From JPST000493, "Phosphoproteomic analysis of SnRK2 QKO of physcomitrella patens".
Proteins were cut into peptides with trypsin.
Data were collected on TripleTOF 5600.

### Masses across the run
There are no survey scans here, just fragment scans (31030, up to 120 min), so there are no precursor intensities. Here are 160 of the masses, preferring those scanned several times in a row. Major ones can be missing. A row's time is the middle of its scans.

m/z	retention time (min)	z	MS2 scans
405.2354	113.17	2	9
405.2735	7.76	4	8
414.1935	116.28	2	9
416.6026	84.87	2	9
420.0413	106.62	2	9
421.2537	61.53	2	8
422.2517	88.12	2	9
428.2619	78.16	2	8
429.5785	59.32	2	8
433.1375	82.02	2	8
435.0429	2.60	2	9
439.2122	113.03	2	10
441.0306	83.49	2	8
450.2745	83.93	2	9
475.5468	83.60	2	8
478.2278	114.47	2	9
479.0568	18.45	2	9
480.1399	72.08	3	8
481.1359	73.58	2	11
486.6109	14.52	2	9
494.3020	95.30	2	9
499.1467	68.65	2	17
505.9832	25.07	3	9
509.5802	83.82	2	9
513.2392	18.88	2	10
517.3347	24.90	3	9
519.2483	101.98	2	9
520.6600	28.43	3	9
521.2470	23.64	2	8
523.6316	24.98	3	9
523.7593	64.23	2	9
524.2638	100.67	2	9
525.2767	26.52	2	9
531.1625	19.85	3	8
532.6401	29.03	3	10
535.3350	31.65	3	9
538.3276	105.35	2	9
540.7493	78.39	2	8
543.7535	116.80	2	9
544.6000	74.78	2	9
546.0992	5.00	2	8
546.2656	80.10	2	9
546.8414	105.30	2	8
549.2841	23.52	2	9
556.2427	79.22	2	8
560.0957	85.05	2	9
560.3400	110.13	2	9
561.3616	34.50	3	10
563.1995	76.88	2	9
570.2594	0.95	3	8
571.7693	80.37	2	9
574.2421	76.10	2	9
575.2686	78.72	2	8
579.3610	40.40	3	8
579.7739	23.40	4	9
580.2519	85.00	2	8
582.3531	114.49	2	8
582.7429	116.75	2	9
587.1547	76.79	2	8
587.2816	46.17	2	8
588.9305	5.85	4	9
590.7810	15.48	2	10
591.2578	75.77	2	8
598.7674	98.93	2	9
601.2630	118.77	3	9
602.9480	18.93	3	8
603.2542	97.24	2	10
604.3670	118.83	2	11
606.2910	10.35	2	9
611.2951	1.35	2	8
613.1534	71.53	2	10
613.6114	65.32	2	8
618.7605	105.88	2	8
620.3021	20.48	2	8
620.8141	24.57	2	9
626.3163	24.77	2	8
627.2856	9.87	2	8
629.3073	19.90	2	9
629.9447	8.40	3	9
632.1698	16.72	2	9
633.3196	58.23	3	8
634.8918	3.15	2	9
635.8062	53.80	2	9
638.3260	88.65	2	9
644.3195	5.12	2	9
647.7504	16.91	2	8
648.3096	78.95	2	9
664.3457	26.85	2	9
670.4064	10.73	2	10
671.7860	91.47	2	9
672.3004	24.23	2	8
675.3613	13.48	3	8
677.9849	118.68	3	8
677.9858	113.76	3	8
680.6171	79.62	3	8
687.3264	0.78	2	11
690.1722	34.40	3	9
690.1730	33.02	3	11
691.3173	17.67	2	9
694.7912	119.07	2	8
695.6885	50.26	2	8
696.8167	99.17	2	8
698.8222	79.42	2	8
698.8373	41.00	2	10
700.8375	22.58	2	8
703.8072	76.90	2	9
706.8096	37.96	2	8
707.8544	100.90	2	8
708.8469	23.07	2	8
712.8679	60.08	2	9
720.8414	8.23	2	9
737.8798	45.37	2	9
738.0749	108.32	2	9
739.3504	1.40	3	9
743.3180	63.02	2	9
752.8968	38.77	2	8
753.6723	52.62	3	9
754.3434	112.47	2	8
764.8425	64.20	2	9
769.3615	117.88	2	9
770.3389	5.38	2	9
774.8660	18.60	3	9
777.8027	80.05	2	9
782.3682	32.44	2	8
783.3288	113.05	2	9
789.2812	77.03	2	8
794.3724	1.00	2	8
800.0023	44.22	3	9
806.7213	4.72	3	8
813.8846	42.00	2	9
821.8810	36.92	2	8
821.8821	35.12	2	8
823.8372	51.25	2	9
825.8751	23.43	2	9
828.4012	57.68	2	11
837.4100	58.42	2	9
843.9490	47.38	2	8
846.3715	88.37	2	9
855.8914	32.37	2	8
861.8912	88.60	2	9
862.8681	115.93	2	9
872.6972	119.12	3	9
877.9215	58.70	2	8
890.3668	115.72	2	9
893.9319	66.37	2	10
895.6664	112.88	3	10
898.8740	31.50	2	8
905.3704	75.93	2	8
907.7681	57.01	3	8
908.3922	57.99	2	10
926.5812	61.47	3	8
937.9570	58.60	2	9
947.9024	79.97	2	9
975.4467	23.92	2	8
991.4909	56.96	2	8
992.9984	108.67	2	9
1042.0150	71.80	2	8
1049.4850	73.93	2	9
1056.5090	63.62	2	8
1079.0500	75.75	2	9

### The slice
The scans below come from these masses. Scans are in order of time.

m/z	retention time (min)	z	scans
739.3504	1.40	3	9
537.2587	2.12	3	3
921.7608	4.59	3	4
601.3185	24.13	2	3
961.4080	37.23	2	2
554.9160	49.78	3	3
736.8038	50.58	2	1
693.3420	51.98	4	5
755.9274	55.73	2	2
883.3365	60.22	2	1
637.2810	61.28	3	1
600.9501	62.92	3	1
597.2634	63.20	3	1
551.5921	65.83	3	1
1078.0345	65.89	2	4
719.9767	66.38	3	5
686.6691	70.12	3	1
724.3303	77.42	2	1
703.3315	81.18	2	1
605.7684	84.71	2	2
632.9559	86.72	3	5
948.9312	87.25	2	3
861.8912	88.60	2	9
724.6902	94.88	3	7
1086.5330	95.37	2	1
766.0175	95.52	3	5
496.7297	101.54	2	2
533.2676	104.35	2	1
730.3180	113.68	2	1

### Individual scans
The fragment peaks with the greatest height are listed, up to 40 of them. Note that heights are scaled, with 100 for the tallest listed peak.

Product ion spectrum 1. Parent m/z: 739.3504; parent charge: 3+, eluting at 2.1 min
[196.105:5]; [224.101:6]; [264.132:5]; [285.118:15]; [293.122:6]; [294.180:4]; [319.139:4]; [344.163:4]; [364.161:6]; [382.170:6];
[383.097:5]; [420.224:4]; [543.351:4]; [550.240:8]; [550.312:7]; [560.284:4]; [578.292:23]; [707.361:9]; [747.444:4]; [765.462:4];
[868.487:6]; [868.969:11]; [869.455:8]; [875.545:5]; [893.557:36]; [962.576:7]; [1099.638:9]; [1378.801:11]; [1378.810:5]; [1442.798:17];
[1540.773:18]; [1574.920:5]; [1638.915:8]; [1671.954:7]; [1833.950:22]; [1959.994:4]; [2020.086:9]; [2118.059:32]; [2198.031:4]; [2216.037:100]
Assigned peaks:
b4-H3PO4 285.118
internal-PPV 294.180
internal-PVM(+15.99) 344.163
b5-H3PO4 382.170
b4 383.097
y5 543.351
b7-H3PO4 578.292
y16-H3PO4(2+) 868.487
y8-H2O 875.545
y8 893.557
y9-H3PO4 962.576
y10-H3PO4 1099.638
y13-H3PO4 1442.798
y13 1540.773
y15-H3PO4 1638.915
y16 1833.950
y18-H3PO4 1959.994
p 2216.037
Rank 1: ASGS(+79.97)PPVPVM(+15.99)HS(+79.97)PPRPVTVK
Confidence: moderate
Alternatives: AS(+79.97)GSPPVPVM(+15.99)HS(+79.97)PPRPVTVK, very low

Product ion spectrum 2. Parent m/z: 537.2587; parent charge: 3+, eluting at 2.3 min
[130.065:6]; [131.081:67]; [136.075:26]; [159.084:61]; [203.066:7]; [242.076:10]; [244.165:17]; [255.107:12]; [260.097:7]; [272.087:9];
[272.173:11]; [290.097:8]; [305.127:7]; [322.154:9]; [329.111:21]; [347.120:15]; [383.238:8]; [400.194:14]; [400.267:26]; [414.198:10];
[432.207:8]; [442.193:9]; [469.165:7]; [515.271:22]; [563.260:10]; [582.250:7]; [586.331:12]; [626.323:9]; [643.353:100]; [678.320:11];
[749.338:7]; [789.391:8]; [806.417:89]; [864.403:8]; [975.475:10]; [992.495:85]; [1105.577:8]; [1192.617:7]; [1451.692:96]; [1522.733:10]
Assigned peaks:
a2 131.081
immonium Y 136.075
internal-SD 203.066
y2 244.165
internal-SDS-H2O 272.087
internal-SDS 290.097
internal-GSDS 347.120
y3-NH3 383.238
internal-GADR 400.194
y3 400.267
y5 586.331
y6-NH3 626.323
y6 643.353
y7-NH3 789.391
y7 806.417
y8-NH3 975.475
y8 992.495
y9 1105.577
y10 1192.617
y13 1451.692
y14 1522.733
Rank 1: SAGSDSIWYGADRPK
Confidence: very high

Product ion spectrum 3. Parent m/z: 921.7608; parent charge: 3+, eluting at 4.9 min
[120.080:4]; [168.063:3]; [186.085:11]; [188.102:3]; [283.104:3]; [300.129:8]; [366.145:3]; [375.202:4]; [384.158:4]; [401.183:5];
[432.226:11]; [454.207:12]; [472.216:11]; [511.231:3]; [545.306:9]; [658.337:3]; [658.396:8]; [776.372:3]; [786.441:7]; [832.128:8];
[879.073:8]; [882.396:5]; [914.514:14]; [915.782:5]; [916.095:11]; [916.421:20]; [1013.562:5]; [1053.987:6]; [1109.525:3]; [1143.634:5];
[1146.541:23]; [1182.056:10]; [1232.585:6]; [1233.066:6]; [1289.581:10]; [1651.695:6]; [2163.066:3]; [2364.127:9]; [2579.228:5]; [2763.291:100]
Assigned peaks:
b2 186.085
y3(2+) 188.102
b3-NH3 283.104
b3 300.129
y3 375.202
b4-NH3 384.158
b4 401.183
y4 432.226
b5-H2O 454.207
b5 472.216
b6-H2O 511.231
y5 545.306
y6 658.396
y7 786.441
b9-NH3 882.396
y8 914.514
p-NH3(3+) 916.095
p-NH3(3+) 13C 916.421
y9 1013.562
y16(2+) 1053.987
y17-NH3(2+) 1109.525
y18(2+) 1146.541
y19(2+) 1182.056
y20(2+) 1232.585
y21(2+) 1289.581
p 2763.291
Rank 1: GQNTAGQEINVTC(+305.07)EVQQLLGNNK
Confidence: high

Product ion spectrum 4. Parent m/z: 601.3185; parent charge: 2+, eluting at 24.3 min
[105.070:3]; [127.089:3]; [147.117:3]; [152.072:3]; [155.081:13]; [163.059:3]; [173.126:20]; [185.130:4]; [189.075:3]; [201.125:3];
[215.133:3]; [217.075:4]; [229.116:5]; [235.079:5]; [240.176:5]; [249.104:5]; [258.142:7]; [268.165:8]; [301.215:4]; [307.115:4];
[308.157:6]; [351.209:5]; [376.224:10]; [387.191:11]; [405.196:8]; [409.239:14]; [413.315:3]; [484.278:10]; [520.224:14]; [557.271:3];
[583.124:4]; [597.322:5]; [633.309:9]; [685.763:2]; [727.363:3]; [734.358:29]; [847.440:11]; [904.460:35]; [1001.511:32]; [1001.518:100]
Assigned peaks:
internal-PG 155.081
a2 173.126
b2 201.125
internal-ID 229.116
y2-H2O 258.142
internal-LPG 268.165
y5-H2O(2+) 308.157
y3-H2O 387.191
y3 405.196
y4 520.224
internal-PGITID 597.322
y5 633.309
y6 734.358
y7 847.440
y8 904.460
y9 1001.518
Rank 1: SLPGITIDEEK
Confidence: very high

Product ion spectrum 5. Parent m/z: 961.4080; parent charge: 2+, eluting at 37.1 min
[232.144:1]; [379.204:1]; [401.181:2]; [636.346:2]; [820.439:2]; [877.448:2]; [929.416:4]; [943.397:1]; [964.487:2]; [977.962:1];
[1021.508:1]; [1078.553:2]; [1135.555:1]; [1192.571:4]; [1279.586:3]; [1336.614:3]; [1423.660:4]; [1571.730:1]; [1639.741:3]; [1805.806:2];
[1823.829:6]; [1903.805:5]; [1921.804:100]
Assigned peaks:
y2 232.144
y3 379.204
b4-H3PO4 401.181
y6 636.346
y8 820.439
y9 877.448
y10 964.487
y11 1021.508
y13 1135.555
y14 1192.571
y15 1279.586
y16 1336.614
y17 1423.660
y19-H3PO4 1639.741
p 1921.804
Rank 1: PSS(+79.97)FSGSGGGGSGPSGSLFGR
Confidence: moderate
Alternatives: PS(+79.97)SFSGSGGGGSGPSGSLFGR, very low

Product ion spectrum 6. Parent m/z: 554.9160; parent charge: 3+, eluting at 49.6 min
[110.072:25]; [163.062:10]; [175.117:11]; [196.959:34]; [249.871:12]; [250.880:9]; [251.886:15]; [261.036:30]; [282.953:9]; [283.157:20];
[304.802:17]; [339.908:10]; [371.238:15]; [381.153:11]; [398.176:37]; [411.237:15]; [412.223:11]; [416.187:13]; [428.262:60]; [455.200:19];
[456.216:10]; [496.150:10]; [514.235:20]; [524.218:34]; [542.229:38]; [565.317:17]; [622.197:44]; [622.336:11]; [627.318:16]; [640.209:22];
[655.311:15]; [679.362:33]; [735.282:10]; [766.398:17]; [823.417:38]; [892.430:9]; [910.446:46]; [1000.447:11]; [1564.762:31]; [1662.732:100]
Assigned peaks:
immonium H 110.072
y1 175.117
b3-H3PO4 283.157
y3 371.238
b4-H3PO4 398.176
y4-NH3 411.237
y4 428.262
b5-H3PO4 455.200
b4 496.150
b6-H3PO4 542.229
y5 565.317
b6-H2O 622.197
y6 622.336
b6 640.209
b7-H3PO4 655.311
y7 679.362
b7-H2O 735.282
y8 766.398
y9 823.417
y10-H2O 892.430
y10 910.446
b12-H3PO4 1000.447
p 1662.732
Rank 1: RGS(+79.97)DGSISGSGGHGPVR
Confidence: very high

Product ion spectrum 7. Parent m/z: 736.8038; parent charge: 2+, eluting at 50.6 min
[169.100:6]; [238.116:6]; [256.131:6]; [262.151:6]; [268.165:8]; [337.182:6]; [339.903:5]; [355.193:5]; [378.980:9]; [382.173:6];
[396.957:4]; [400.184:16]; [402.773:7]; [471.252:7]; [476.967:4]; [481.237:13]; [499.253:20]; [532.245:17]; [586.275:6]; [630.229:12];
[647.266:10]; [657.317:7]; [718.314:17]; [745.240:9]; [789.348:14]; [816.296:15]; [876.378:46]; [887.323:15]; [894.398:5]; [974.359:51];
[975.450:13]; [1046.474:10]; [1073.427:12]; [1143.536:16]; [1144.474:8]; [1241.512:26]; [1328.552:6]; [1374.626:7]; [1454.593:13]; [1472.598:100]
Assigned peaks:
internal-SPA 256.131
y2 262.151
internal-PAV 268.165
b5-H2O 382.173
b5 400.184
b6-H2O 481.237
b6 499.253
y5-H3PO4 532.245
b7 586.275
y5 630.229
y6-H3PO4 647.266
b8 657.317
y7-H3PO4 718.314
y6 745.240
y8-H3PO4 789.348
y7 816.296
y9-H3PO4 876.378
y8 887.323
y9 974.359
y10-H3PO4 975.450
y11-H3PO4 1046.474
y10 1073.427
y12-H3PO4 1143.536
y11 1144.474
y12 1241.512
y13 1328.552
p 1472.598
Rank 1: SGSPAVSAADSNS(+79.97)SR
Confidence: moderate
Alternatives: SGSPAVSAADS(+79.97)NSSR, very low; SGSPAVSAADSNSS(+79.97)R, very low

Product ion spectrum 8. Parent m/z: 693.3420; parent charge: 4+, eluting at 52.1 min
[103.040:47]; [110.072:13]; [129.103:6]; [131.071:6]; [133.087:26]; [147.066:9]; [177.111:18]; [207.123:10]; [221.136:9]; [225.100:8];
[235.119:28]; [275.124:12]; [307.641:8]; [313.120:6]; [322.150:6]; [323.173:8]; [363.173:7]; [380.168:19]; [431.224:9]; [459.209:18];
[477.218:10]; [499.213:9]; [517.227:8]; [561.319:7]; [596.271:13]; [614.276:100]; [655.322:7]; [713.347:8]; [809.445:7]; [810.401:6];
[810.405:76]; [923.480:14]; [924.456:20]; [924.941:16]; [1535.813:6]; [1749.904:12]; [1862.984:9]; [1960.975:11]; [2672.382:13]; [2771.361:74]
Assigned peaks:
immonium H 110.072
y2-H2O 275.124
y5(2+) 307.641
internal-PHS 322.150
y3 380.168
internal-PHSH 459.209
b5-H3PO4 499.213
y4 517.227
y5-H2O 596.271
y5 614.276
y6 713.347
y7 810.401
y8 923.480
b17(2+) 924.456
b17-H3PO4 1749.904
b18-H3PO4 1862.984
b18 1960.975
Rank 1: VDS(+79.97)QSSLKPVGHGITFNLPVPHSHH
Confidence: low
Alternatives: VDSQS(+79.97)SLKPVGHGITFNLPVPHSHH, very low; VDSQSS(+79.97)LKPVGHGITFNLPVPHSHH, very low; VDSQSSLKPVGHGIT(+79.97)FNLPVPHSHH, very low

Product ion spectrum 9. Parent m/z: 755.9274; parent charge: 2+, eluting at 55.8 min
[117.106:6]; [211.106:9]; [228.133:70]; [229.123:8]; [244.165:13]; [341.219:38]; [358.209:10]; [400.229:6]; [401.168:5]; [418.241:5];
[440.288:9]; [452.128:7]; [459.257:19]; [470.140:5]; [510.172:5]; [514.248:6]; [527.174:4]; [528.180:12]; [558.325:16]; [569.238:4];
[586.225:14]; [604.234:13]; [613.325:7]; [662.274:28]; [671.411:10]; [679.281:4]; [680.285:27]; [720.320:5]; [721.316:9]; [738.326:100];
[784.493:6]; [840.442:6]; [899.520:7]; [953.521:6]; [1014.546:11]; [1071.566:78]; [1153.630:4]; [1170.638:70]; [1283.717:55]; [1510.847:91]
Assigned peaks:
b2-NH3 211.106
b2 228.133
y2 244.165
b3 341.219
y3 358.209
internal-GDDL 401.168
b4 440.288
y4 459.257
y5 558.325
y6 671.411
y7 784.493
b8 840.442
y8 899.520
b9 953.521
y9 1014.546
y10 1071.566
b11 1153.630
y11 1170.638
y12 1283.717
p 1510.847
Rank 1: VQIVGDDLLVTNPK
Confidence: very high

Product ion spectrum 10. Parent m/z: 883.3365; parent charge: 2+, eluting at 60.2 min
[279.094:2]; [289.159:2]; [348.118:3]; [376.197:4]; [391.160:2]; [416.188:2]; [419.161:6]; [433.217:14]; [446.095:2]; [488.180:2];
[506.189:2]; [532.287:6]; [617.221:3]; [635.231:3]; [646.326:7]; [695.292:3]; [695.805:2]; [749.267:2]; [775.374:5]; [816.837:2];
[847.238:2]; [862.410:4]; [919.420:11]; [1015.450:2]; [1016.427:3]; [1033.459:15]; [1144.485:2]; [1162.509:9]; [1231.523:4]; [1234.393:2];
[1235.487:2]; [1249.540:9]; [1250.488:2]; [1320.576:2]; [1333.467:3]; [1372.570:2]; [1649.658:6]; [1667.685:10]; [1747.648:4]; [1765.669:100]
Assigned peaks:
b2 279.094
y2 289.159
b3-H3PO4 348.118
y3 376.197
y4-NH3 416.188
b4-H3PO4 419.161
y4 433.217
b3 446.095
b5-H3PO4 506.189
y5 532.287
b6-H3PO4 635.231
y6 646.326
y14-H3PO4(2+) 695.292
b7-H3PO4 749.267
y7 775.374
b7 847.238
y8 862.410
y9 919.420
y10-H2O 1015.450
y10-NH3 1016.427
y10 1033.459
y11-H2O 1144.485
y11 1162.509
y12-H2O 1231.523
b11 1234.393
b12-H3PO4 1235.487
y12 1249.540
y13 1320.576
b12 1333.467
p 1765.669
Rank 1: YDS(+79.97)ASENGSENVGSNR
Confidence: very high

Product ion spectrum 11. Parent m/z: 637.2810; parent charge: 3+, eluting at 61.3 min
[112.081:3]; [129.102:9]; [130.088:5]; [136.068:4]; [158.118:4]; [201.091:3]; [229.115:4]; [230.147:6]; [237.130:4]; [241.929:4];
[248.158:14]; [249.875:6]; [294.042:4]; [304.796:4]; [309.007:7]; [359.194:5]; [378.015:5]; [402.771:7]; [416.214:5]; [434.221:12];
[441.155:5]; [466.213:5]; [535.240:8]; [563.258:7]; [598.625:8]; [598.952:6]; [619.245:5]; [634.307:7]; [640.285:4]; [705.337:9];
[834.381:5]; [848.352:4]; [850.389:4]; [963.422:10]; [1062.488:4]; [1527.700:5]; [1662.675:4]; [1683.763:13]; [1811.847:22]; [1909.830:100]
Assigned peaks:
y1-H2O 129.102
y1-NH3 130.088
y2-H2O 230.147
y2 248.158
y3-H2O 359.194
y4-H2O 416.214
y4 434.221
internal-HRGD 466.213
y5 563.258
y6 634.307
y7 705.337
y8 834.381
b7 848.352
y9 963.422
y10 1062.488
y14 1527.700
b15 1662.675
y16-H3PO4 1683.763
p 1909.830
Rank 1: KS(+79.97)SHRGDVEEAAEGETK
Confidence: low
Alternatives: KSS(+79.97)HRGDVEEAAEGETK, low

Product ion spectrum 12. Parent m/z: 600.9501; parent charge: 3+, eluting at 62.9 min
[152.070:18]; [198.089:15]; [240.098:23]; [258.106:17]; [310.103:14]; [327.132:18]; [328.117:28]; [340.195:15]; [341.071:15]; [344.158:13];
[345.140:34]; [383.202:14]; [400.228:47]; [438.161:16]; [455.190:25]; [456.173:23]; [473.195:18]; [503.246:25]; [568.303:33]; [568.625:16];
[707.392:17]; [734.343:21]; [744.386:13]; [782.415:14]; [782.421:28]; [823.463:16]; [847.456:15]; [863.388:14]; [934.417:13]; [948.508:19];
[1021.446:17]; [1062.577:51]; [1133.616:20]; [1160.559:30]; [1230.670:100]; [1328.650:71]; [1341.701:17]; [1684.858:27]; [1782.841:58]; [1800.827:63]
Assigned peaks:
b2-H2O 198.089
internal-EQ-H2O 240.098
internal-EQ 258.106
b3-H2O 327.132
b3-NH3 328.117
b3 345.140
y4-NH3 383.202
y4 400.228
b4-H2O 455.190
b4-NH3 456.173
b4 473.195
p-H3PO4(3+) 568.303
y7-NH3 707.392
y15-H3PO4(2+) 744.386
y11-H3PO4 1062.577
y12-H3PO4 1133.616
y11 1160.559
y13-H3PO4 1230.670
y13 1328.650
p 1800.827
Rank 1: QSEQPAPTAS(+79.97)PARPGAR
Confidence: moderate
Alternatives: QSEQPAPT(+79.97)ASPARPGAR, very low

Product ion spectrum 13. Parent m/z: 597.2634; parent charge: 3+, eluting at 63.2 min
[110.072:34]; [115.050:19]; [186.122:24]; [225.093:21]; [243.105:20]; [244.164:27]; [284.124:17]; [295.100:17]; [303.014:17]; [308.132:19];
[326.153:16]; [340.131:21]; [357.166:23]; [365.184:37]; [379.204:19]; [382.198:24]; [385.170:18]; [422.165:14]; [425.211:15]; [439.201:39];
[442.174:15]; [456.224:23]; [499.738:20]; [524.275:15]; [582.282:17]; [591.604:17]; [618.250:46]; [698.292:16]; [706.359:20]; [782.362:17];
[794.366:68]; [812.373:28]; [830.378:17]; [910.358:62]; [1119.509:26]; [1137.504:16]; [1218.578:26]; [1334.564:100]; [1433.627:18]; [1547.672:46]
Assigned peaks:
immonium H 110.072
b2 115.050
b3 243.105
y2 244.164
internal-PDA 284.124
b4-NH3 340.131
internal-VTSH 425.211
b5-NH3 439.201
b5 456.224
b12(2+) 582.282
y11(2+) 618.250
y8-H3PO4 812.373
y8 910.358
y11-H3PO4 1137.504
y12 1334.564
y13 1433.627
y14 1547.672
Rank 1: GGQNVVTSHPDAESS(+79.97)PK
Confidence: moderate
Alternatives: GGQNVVTSHPDAES(+79.97)SPK, very low

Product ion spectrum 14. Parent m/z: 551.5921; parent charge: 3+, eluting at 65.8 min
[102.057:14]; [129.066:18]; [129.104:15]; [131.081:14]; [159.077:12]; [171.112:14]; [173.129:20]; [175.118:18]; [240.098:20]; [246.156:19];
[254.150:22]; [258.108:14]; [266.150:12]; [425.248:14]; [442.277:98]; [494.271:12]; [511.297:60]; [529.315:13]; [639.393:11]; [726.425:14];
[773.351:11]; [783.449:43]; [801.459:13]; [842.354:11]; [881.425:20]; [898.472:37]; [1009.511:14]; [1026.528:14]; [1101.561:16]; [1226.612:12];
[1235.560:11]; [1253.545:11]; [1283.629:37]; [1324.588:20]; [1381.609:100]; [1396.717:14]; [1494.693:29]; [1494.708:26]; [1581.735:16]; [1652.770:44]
Assigned peaks:
internal-GA 129.066
a2 131.081
b2 159.077
internal-LG 171.112
y1 175.118
internal-EQ-H2O 240.098
y2 246.156
b3-H2O 254.150
internal-EQ 258.108
y4-NH3 425.248
y4 442.277
y5-H3PO4 511.297
y6-H3PO4 639.393
y7-H3PO4 726.425
y8-H3PO4 783.449
y8 881.425
y9-H3PO4 898.472
y10-H3PO4 1026.528
y12-H3PO4 1226.612
y11 1253.545
y13-H3PO4 1283.629
y12 1324.588
y13 1381.609
y14-H3PO4 1396.717
y14 1494.693
y15 1581.735
p 1652.770
Rank 1: ASLGAEQDGSKS(+79.97)PVAR
Confidence: high

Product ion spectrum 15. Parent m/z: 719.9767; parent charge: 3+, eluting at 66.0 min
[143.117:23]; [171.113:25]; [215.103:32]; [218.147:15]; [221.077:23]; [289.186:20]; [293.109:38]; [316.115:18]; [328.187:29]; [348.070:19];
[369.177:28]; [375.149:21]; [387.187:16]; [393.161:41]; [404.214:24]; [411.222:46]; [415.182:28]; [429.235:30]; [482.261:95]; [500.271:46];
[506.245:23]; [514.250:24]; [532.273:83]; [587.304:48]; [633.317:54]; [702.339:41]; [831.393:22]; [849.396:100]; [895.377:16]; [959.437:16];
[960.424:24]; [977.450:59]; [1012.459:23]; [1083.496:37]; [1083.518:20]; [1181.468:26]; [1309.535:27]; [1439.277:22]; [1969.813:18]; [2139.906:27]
Assigned peaks:
a2 143.117
b2 171.113
internal-DV 215.103
y2 218.147
y3 289.186
internal-AED 316.115
internal-ESTG 375.149
y4-NH3 387.187
y4 404.214
b4 415.182
b5 514.250
y6 532.273
y7 633.317
y8-H2O 702.339
y9-H2O 831.393
y9 849.396
y10-H2O 959.437
y10-NH3 960.424
y10 977.450
b10-H3PO4 1012.459
b11-H3PO4 1083.496
b11 1181.468
b12 1309.535
y19-H2O 1969.813
Rank 1: VAEDVKS(+79.97)EDGAQESTGADAAK
Confidence: very high

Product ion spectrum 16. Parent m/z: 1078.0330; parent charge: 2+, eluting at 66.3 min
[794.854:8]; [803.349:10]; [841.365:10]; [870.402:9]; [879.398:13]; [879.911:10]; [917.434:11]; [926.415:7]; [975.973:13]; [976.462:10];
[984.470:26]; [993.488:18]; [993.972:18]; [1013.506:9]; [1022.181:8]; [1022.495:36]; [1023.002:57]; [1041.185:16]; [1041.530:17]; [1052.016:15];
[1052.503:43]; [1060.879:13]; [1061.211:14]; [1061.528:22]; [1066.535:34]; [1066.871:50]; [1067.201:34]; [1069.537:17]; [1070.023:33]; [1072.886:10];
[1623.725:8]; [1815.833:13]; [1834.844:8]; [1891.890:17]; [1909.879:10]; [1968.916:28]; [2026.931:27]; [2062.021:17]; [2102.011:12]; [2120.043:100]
Assigned peaks: -
Rank 1: no reliable match

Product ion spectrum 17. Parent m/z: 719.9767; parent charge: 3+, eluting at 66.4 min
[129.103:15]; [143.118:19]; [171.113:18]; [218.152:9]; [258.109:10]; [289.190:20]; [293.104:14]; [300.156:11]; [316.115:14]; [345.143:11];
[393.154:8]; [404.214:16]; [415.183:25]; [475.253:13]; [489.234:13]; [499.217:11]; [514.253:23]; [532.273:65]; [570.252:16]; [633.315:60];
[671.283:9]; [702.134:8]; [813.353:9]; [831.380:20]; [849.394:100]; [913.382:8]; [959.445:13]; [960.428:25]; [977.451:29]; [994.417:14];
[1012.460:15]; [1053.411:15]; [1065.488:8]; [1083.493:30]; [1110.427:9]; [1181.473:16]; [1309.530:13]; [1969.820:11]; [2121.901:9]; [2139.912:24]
The same precursor as scan 15 and at about the same time. Recurring here: scan 15's b12, y2, y3, y4, y6, y7, y9 and y10.
Assigned peaks:
y1-H2O 129.103
a2 143.118
b2 171.113
y2 218.152
internal-QE 258.109
y3 289.190
b3 300.156
internal-AED 316.115
internal-QES 345.143
y4 404.214
b4 415.183
y5 475.253
y10(2+) 489.234
b5 514.253
y6 532.273
y7 633.315
y9-H2O 831.380
y9 849.394
y10-H2O 959.445
y10-NH3 960.428
y10 977.451
y19(2+) 994.417
b10-H3PO4 1012.460
b9 1053.411
b11-H3PO4 1083.493
b10 1110.427
b11 1181.473
b12 1309.530
y19-H2O 1969.820
Rank 1: VAEDVKS(+79.97)EDGAQESTGADAAK
Confidence: very high

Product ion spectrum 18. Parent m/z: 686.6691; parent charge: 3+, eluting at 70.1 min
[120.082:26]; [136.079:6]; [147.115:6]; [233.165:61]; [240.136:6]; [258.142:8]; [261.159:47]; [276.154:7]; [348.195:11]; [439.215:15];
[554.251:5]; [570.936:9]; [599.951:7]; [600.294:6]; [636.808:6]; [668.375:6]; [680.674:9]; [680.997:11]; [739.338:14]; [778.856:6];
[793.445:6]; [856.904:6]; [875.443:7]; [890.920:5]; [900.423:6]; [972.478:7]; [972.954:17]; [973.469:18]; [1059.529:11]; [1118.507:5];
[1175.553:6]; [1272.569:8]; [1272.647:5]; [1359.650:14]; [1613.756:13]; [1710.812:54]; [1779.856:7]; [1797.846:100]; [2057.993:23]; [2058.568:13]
Assigned peaks:
immonium F 120.082
y1 147.115
a2 233.165
y2-H2O 258.142
b2 261.159
y2 276.154
b3 348.195
y3 439.215
y4 554.251
y16(3+) 599.951
p-H2O(3+) 680.674
p-NH3(3+) 680.997
y6 739.338
y13(2+) 778.856
y16-NH3(2+) 890.920
y17(2+) 972.954
y14 1613.756
y15 1710.812
y16-H2O 1779.856
y16 1797.846
p 2057.993
Rank 1: LFSPGNLRATFDNADYEK
Confidence: very high

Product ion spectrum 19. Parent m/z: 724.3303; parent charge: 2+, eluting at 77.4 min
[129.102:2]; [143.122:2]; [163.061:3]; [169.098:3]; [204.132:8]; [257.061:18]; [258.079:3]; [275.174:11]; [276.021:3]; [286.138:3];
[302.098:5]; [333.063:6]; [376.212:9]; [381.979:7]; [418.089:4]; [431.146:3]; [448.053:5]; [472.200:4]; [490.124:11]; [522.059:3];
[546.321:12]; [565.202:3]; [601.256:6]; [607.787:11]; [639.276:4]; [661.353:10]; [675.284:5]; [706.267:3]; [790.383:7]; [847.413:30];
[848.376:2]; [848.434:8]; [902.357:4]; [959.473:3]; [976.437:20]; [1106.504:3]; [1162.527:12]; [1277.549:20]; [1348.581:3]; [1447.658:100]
Assigned peaks:
y1-H2O 129.102
y2 204.132
y3 275.174
b3 286.138
internal-DGE 302.098
y4 376.212
b5 472.200
y6 546.321
b6 601.256
y13(2+) 639.276
y7 661.353
y8 790.383
y9 847.413
y12 1162.527
y13 1277.549
y14 1348.581
p 1447.658
Rank 1: VADGEEGEDGLTAGK
Confidence: very high

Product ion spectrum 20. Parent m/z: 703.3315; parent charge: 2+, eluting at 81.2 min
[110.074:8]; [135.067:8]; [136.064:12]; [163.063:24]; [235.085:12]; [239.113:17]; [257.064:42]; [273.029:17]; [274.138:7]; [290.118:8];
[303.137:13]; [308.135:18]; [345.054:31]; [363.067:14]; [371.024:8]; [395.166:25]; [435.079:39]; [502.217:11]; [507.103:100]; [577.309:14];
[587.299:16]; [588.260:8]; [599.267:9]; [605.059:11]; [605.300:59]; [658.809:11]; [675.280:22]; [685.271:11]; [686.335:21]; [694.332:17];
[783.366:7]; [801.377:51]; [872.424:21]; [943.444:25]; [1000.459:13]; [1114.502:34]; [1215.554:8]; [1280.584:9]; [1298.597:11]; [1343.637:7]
Assigned peaks:
y3-H2O 274.138
b4 502.217
y7-NH3 588.260
b12-H2O(2+) 599.267
y7 605.300
b13(2+) 658.809
b6 686.335
p-H2O(2+) 694.332
b7-H2O 783.366
b7 801.377
b8 872.424
b9 943.444
b10 1000.459
b11 1114.502
b12 1215.554
b13-H2O 1298.597
Rank 1: ERTDALDAAGNTTA
Confidence: very high

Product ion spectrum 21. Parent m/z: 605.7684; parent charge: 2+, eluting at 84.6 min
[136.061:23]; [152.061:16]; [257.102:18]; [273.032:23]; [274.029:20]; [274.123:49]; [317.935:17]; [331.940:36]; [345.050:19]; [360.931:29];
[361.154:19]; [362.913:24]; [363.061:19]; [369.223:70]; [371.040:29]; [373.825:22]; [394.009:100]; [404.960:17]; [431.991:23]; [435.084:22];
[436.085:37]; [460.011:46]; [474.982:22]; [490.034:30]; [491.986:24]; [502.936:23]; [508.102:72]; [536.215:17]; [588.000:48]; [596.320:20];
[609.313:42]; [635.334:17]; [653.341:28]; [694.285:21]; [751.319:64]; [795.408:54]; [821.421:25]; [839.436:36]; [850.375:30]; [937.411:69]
Assigned peaks:
b2 274.123
b3 361.154
y3 369.223
y4 536.215
y6-H3PO4 596.320
y7-H3PO4 653.341
y6 694.285
y7 751.319
y9-H3PO4 839.436
y8 850.375
y9 937.411
Rank 1: LC(+57.02)SVGGTS(+79.97)PPR
Confidence: high

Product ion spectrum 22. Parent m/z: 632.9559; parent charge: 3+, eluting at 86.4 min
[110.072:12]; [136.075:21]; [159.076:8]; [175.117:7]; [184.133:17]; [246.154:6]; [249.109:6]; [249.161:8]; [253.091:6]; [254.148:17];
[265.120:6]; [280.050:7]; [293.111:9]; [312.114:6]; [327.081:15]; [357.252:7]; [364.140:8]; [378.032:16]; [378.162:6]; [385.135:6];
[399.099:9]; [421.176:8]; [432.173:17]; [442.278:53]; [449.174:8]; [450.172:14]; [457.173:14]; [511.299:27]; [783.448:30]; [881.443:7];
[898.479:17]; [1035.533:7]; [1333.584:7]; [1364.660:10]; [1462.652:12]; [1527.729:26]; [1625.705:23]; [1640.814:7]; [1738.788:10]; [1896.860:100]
Assigned peaks:
immonium H 110.072
immonium Y 136.075
b2 159.076
y1 175.117
y2 246.154
internal-HD 253.091
b3-H2O 254.148
internal-YE-CO 265.120
internal-YE 293.111
y4 442.278
y5-H3PO4 511.299
y8-H3PO4 783.448
y9-H3PO4 898.479
y10-H3PO4 1035.533
y12 1333.584
y13-H3PO4 1364.660
y13 1462.652
y14-H3PO4 1527.729
y14 1625.705
y15-H3PO4 1640.814
y15 1738.788
Rank 1: ASLYEAEHDGSKS(+79.97)PVAR
Confidence: high

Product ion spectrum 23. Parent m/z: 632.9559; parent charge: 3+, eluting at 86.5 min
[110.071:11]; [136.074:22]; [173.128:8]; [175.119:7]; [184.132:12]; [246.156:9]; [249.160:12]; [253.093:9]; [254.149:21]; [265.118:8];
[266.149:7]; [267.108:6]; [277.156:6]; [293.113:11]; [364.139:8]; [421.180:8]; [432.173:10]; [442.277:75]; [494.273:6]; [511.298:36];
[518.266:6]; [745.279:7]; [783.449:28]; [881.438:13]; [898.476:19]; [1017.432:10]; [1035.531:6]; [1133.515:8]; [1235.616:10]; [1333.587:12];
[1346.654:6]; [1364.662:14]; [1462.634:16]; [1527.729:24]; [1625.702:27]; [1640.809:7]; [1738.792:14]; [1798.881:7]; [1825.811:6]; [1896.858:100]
Same precursor as scan 22 and at about the same time. Recurring here: scan 22's y1, y2, y4, y12, y13, y14 and y15.
Assigned peaks:
immonium H 110.071
immonium Y 136.074
y1 175.119
y2 246.156
internal-LY-CO 249.160
internal-HD 253.093
b3-H2O 254.149
internal-YE-CO 265.118
internal-EH 267.108
internal-LY 277.156
internal-YE 293.113
y4 442.277
y5-H3PO4 511.298
y10-H3PO4(2+) 518.266
y8-H3PO4 783.449
y8 881.438
y9-H3PO4 898.476
y10-H3PO4 1035.531
y10 1133.515
y12-H3PO4 1235.616
y12 1333.587
y13-H3PO4 1364.662
y13 1462.634
y14-H3PO4 1527.729
y14 1625.702
y15-H3PO4 1640.809
y15 1738.792
y16 1825.811
p 1896.858
Rank 1: ASLYEAEHDGSKS(+79.97)PVAR
Confidence: very high

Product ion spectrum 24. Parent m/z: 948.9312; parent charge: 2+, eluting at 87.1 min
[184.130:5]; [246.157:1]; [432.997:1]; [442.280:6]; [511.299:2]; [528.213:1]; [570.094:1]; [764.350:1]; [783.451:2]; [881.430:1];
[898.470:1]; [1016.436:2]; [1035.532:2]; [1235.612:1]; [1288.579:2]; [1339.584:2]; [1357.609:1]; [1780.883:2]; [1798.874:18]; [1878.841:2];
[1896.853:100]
Same neutral mass as scan 23, in a different charge state. Shared peaks include scan 23's y2, y4 and y8.
Assigned peaks:
y2 246.157
y4 442.280
y5-H3PO4 511.299
b7 764.350
y8-H3PO4 783.451
y8 881.430
b9 1016.436
y10-H3PO4 1035.532
y12-H3PO4 1235.612
b12 1288.579
b13-H3PO4 1357.609
p 1896.853
Rank 1: ASLYEAEHDGSKS(+79.97)PVAR
Confidence: high

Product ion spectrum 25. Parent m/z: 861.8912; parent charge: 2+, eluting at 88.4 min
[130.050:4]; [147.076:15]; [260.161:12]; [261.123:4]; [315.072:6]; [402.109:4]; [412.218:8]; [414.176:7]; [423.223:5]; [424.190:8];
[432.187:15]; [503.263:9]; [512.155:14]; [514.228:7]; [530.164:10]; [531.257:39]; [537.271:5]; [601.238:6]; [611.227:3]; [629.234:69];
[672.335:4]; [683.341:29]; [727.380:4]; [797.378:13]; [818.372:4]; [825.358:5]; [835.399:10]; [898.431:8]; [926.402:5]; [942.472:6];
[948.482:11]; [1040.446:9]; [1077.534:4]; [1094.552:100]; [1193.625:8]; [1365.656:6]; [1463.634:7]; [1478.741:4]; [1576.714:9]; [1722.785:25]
Assigned peaks:
y1-NH3 130.050
y1 147.076
y2 260.161
internal-PY 261.123
b2 315.072
b3 402.109
internal-SQVP 412.218
y3 423.223
internal-PYY 424.190
b4-H3PO4 432.187
b4-H2O 512.155
b4 530.164
b5-H3PO4 531.257
internal-PYYI 537.271
a5 601.238
b5-H2O 611.227
b5 629.234
internal-PVTNPY 672.335
y5 683.341
b7-H3PO4 727.380
y6 797.378
b7 825.358
y7 898.431
b8 926.402
b9-H3PO4 942.472
b9 1040.446
y9-NH3 1077.534
y9 1094.552
y10 1193.625
b12-H3PO4 1365.656
b12 1463.634
b13-H3PO4 1478.741
b13 1576.714
p 1722.785
Rank 1: S(+79.97)FSQVPVTNPYYIQ
Confidence: high
Alternatives: SFS(+79.97)QVPVTNPYYIQ, very low

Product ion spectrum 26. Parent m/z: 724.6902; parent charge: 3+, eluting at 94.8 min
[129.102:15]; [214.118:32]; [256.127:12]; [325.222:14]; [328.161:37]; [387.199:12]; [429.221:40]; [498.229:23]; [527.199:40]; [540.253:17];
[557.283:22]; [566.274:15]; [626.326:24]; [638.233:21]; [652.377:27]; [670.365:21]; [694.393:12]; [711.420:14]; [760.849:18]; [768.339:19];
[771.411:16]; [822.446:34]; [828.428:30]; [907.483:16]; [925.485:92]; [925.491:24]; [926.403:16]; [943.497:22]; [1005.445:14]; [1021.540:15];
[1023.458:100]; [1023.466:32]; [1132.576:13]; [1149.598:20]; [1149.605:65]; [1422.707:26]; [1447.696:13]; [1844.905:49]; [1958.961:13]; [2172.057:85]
Assigned peaks:
b3 214.118
internal-PGT 256.127
internal-PVK 325.222
b4 328.161
y5-H3PO4 429.221
internal-PGTNQ 498.229
y5 527.199
y6-H3PO4 557.283
y6-NH3 638.233
b7 652.377
y7-H3PO4 670.365
y15(2+) 760.849
y7 768.339
y8-H3PO4 771.411
y9-H3PO4 828.428
y10-H3PO4 925.485
y9 926.403
y10-H2O 1005.445
b11 1021.540
y10 1023.458
b12-NH3 1132.576
b12 1149.598
y15-H3PO4 1422.707
y18 1844.905
p 2172.057
Rank 1: GGVNPVKPGTNQPGTLQGGGT(+79.97)R
Confidence: very high

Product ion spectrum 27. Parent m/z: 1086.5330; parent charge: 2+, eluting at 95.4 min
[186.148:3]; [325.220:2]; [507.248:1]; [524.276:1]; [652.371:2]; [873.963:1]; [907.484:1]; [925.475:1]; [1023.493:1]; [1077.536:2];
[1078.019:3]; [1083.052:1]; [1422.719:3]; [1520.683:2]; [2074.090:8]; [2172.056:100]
Assigned peaks:
b6-NH3 507.248
b6 524.276
b7 652.371
y18-H3PO4(2+) 873.963
b10 907.484
y10-H3PO4 925.475
p-H2O(2+) 1077.536
p-NH3(2+) 1078.019
y15-H3PO4 1422.719
y15 1520.683
p 2172.056
Rank 1: GGVNPVKPGTNQPGTLQGGGT(+79.97)R
Confidence: very low
Alternatives: GGVNPVKPGTNQPGT(+79.97)LQGGGTR, very low

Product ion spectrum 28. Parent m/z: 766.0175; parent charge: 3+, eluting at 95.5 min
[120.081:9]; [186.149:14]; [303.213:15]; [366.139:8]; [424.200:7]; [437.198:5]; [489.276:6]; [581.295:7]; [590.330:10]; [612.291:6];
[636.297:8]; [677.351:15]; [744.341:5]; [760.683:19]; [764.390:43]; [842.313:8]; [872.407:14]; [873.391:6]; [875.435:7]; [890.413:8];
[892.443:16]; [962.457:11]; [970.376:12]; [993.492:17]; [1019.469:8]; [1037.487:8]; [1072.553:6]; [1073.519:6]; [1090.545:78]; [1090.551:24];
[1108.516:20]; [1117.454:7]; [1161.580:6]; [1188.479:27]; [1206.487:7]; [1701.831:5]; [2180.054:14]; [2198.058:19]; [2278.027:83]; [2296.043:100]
Assigned peaks:
immonium F 120.081
y2 303.213
y4 489.276
y11(2+) 581.295
y5 590.330
y6 677.351
y7 764.390
b7-H2O 842.313
b8-H3PO4 890.413
y8 892.443
b8-H2O 970.376
y9 993.492
b9-H3PO4 1037.487
y10-NH3 1073.519
y10 1090.551
b10-H3PO4 1108.516
b9-H2O 1117.454
y11 1161.580
b10-H2O 1188.479
b10 1206.487
y15 1701.831
Rank 1: EGS(+79.97)QLHQQFAPTQSSTADRK
Confidence: very high

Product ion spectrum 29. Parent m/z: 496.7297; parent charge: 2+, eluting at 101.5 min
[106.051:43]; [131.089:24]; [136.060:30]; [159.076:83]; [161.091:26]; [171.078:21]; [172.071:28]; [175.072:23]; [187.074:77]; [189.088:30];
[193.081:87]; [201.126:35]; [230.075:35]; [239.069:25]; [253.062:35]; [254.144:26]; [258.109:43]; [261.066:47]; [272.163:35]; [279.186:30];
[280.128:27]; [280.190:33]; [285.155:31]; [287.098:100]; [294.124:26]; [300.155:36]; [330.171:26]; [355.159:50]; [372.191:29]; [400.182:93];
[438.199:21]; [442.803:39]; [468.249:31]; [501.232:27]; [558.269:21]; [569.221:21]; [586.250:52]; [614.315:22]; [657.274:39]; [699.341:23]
Assigned peaks:
y1 106.051
a2 159.076
y2-H2O 175.072
b2 187.074
y2 193.081
a3 272.163
b3 300.155
internal-DIT 330.171
b6-NH3 569.221
b6 586.250
b7 699.341
Rank 1: DALGNDITSS
Confidence: very high

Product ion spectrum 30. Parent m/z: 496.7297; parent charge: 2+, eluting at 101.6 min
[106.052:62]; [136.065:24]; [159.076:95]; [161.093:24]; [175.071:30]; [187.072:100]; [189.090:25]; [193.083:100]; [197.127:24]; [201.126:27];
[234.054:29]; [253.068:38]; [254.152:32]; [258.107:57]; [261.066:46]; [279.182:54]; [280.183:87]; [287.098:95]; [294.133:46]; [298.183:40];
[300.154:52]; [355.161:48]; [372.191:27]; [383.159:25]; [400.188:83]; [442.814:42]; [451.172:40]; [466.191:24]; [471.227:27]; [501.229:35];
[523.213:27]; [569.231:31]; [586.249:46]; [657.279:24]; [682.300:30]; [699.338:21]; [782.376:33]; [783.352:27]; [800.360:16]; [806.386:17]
Same precursor as scan 29 and at about the same time. The peaks in common include scan 29's b2, b3, b6, b7 and y2.
Assigned peaks:
a2 159.076
y2-H2O 175.071
b2 187.072
y2 193.083
internal-GND 287.098
y3 294.133
b3 300.154
internal-LGND 400.188
b5 471.227
b6-NH3 569.231
b6 586.249
b7-NH3 682.300
b7 699.338
b8-H2O 782.376
b8-NH3 783.352
y8 806.386
Rank 1: DALGNDITSS
Confidence: very high

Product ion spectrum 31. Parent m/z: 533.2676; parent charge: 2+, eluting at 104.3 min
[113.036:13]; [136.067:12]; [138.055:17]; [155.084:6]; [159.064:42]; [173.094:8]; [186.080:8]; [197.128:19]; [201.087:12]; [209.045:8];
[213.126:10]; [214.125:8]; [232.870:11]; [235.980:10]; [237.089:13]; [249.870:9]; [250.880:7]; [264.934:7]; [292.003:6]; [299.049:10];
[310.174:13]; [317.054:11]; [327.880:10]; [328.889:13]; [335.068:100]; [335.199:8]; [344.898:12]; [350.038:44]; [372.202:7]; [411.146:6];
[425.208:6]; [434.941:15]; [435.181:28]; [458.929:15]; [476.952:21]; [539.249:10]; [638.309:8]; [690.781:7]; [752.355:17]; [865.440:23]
Assigned peaks:
a2 173.094
b2 201.087
y2 310.174
y3 425.208
y4 539.249
y5 638.309
y6 752.355
y7 865.440
Rank 1: AELNVNDYK
Confidence: high

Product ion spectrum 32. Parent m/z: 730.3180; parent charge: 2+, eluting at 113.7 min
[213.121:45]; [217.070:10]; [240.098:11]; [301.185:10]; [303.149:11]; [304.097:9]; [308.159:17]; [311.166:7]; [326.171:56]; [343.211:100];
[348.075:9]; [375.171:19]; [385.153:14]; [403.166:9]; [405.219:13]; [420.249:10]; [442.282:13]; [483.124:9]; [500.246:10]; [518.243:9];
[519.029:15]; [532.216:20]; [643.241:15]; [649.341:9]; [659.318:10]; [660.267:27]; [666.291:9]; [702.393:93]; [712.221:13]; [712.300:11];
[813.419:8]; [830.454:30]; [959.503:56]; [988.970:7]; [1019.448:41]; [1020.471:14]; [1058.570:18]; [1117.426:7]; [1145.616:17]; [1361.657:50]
Assigned peaks:
b2-H3PO4 217.070
b3-H3PO4 304.097
y3 343.211
b4-H3PO4 403.166
y4 442.282
b4-H2O 483.124
b5-H3PO4 532.216
b6-H3PO4 660.267
y6 702.393
y7-NH3 813.419
y7 830.454
y8 959.503
b9-H3PO4 1019.448
y9 1058.570
b9 1117.426
y10 1145.616
Rank 1: S(+79.97)M(+15.99)SVEQPYVPAR
Confidence: high

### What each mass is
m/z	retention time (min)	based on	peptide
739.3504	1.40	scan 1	ASGS(+79.97)PPVPVM(+15.99)HS(+79.97)PPRPVTVK (site uncertain)
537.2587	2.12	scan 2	SAGSDSIWYGADRPK
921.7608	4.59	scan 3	GQNTAGQEINVTC(+305.07)EVQQLLGNNK
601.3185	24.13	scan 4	SLPGITIDEEK
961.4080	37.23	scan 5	PSS(+79.97)FSGSGGGGSGPSGSLFGR (site uncertain)
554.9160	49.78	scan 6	RGS(+79.97)DGSISGSGGHGPVR
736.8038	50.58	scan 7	SGSPAVSAADSNS(+79.97)SR (site uncertain)
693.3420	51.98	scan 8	VDS(+79.97)QSSLKPVGHGITFNLPVPHSHH (site uncertain)
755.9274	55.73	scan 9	VQIVGDDLLVTNPK
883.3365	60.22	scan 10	YDS(+79.97)ASENGSENVGSNR
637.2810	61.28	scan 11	KS(+79.97)SHRGDVEEAAEGETK (site uncertain)
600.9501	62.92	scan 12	QSEQPAPTAS(+79.97)PARPGAR (site uncertain)
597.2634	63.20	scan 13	GGQNVVTSHPDAESS(+79.97)PK (site uncertain)
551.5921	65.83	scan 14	ASLGAEQDGSKS(+79.97)PVAR
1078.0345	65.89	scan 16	unknown
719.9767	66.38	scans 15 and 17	VAEDVKS(+79.97)EDGAQESTGADAAK
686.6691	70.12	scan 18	LFSPGNLRATFDNADYEK
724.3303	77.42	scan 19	VADGEEGEDGLTAGK
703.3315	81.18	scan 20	ERTDALDAAGNTTA
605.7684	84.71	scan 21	LC(+57.02)SVGGTS(+79.97)PPR
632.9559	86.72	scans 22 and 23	ASLYEAEHDGSKS(+79.97)PVAR
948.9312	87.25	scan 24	ASLYEAEHDGSKS(+79.97)PVAR
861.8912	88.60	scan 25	S(+79.97)FSQVPVTNPYYIQ (site uncertain)
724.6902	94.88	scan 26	GGVNPVKPGTNQPGTLQGGGT(+79.97)R
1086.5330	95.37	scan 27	GGVNPVKPGTNQPGTLQGGGT(+79.97)R (only a guess)
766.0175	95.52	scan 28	EGS(+79.97)QLHQQFAPTQSSTADRK
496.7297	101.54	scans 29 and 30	DALGNDITSS
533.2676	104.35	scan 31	AELNVNDYK
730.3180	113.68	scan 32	S(+79.97)M(+15.99)SVEQPYVPAR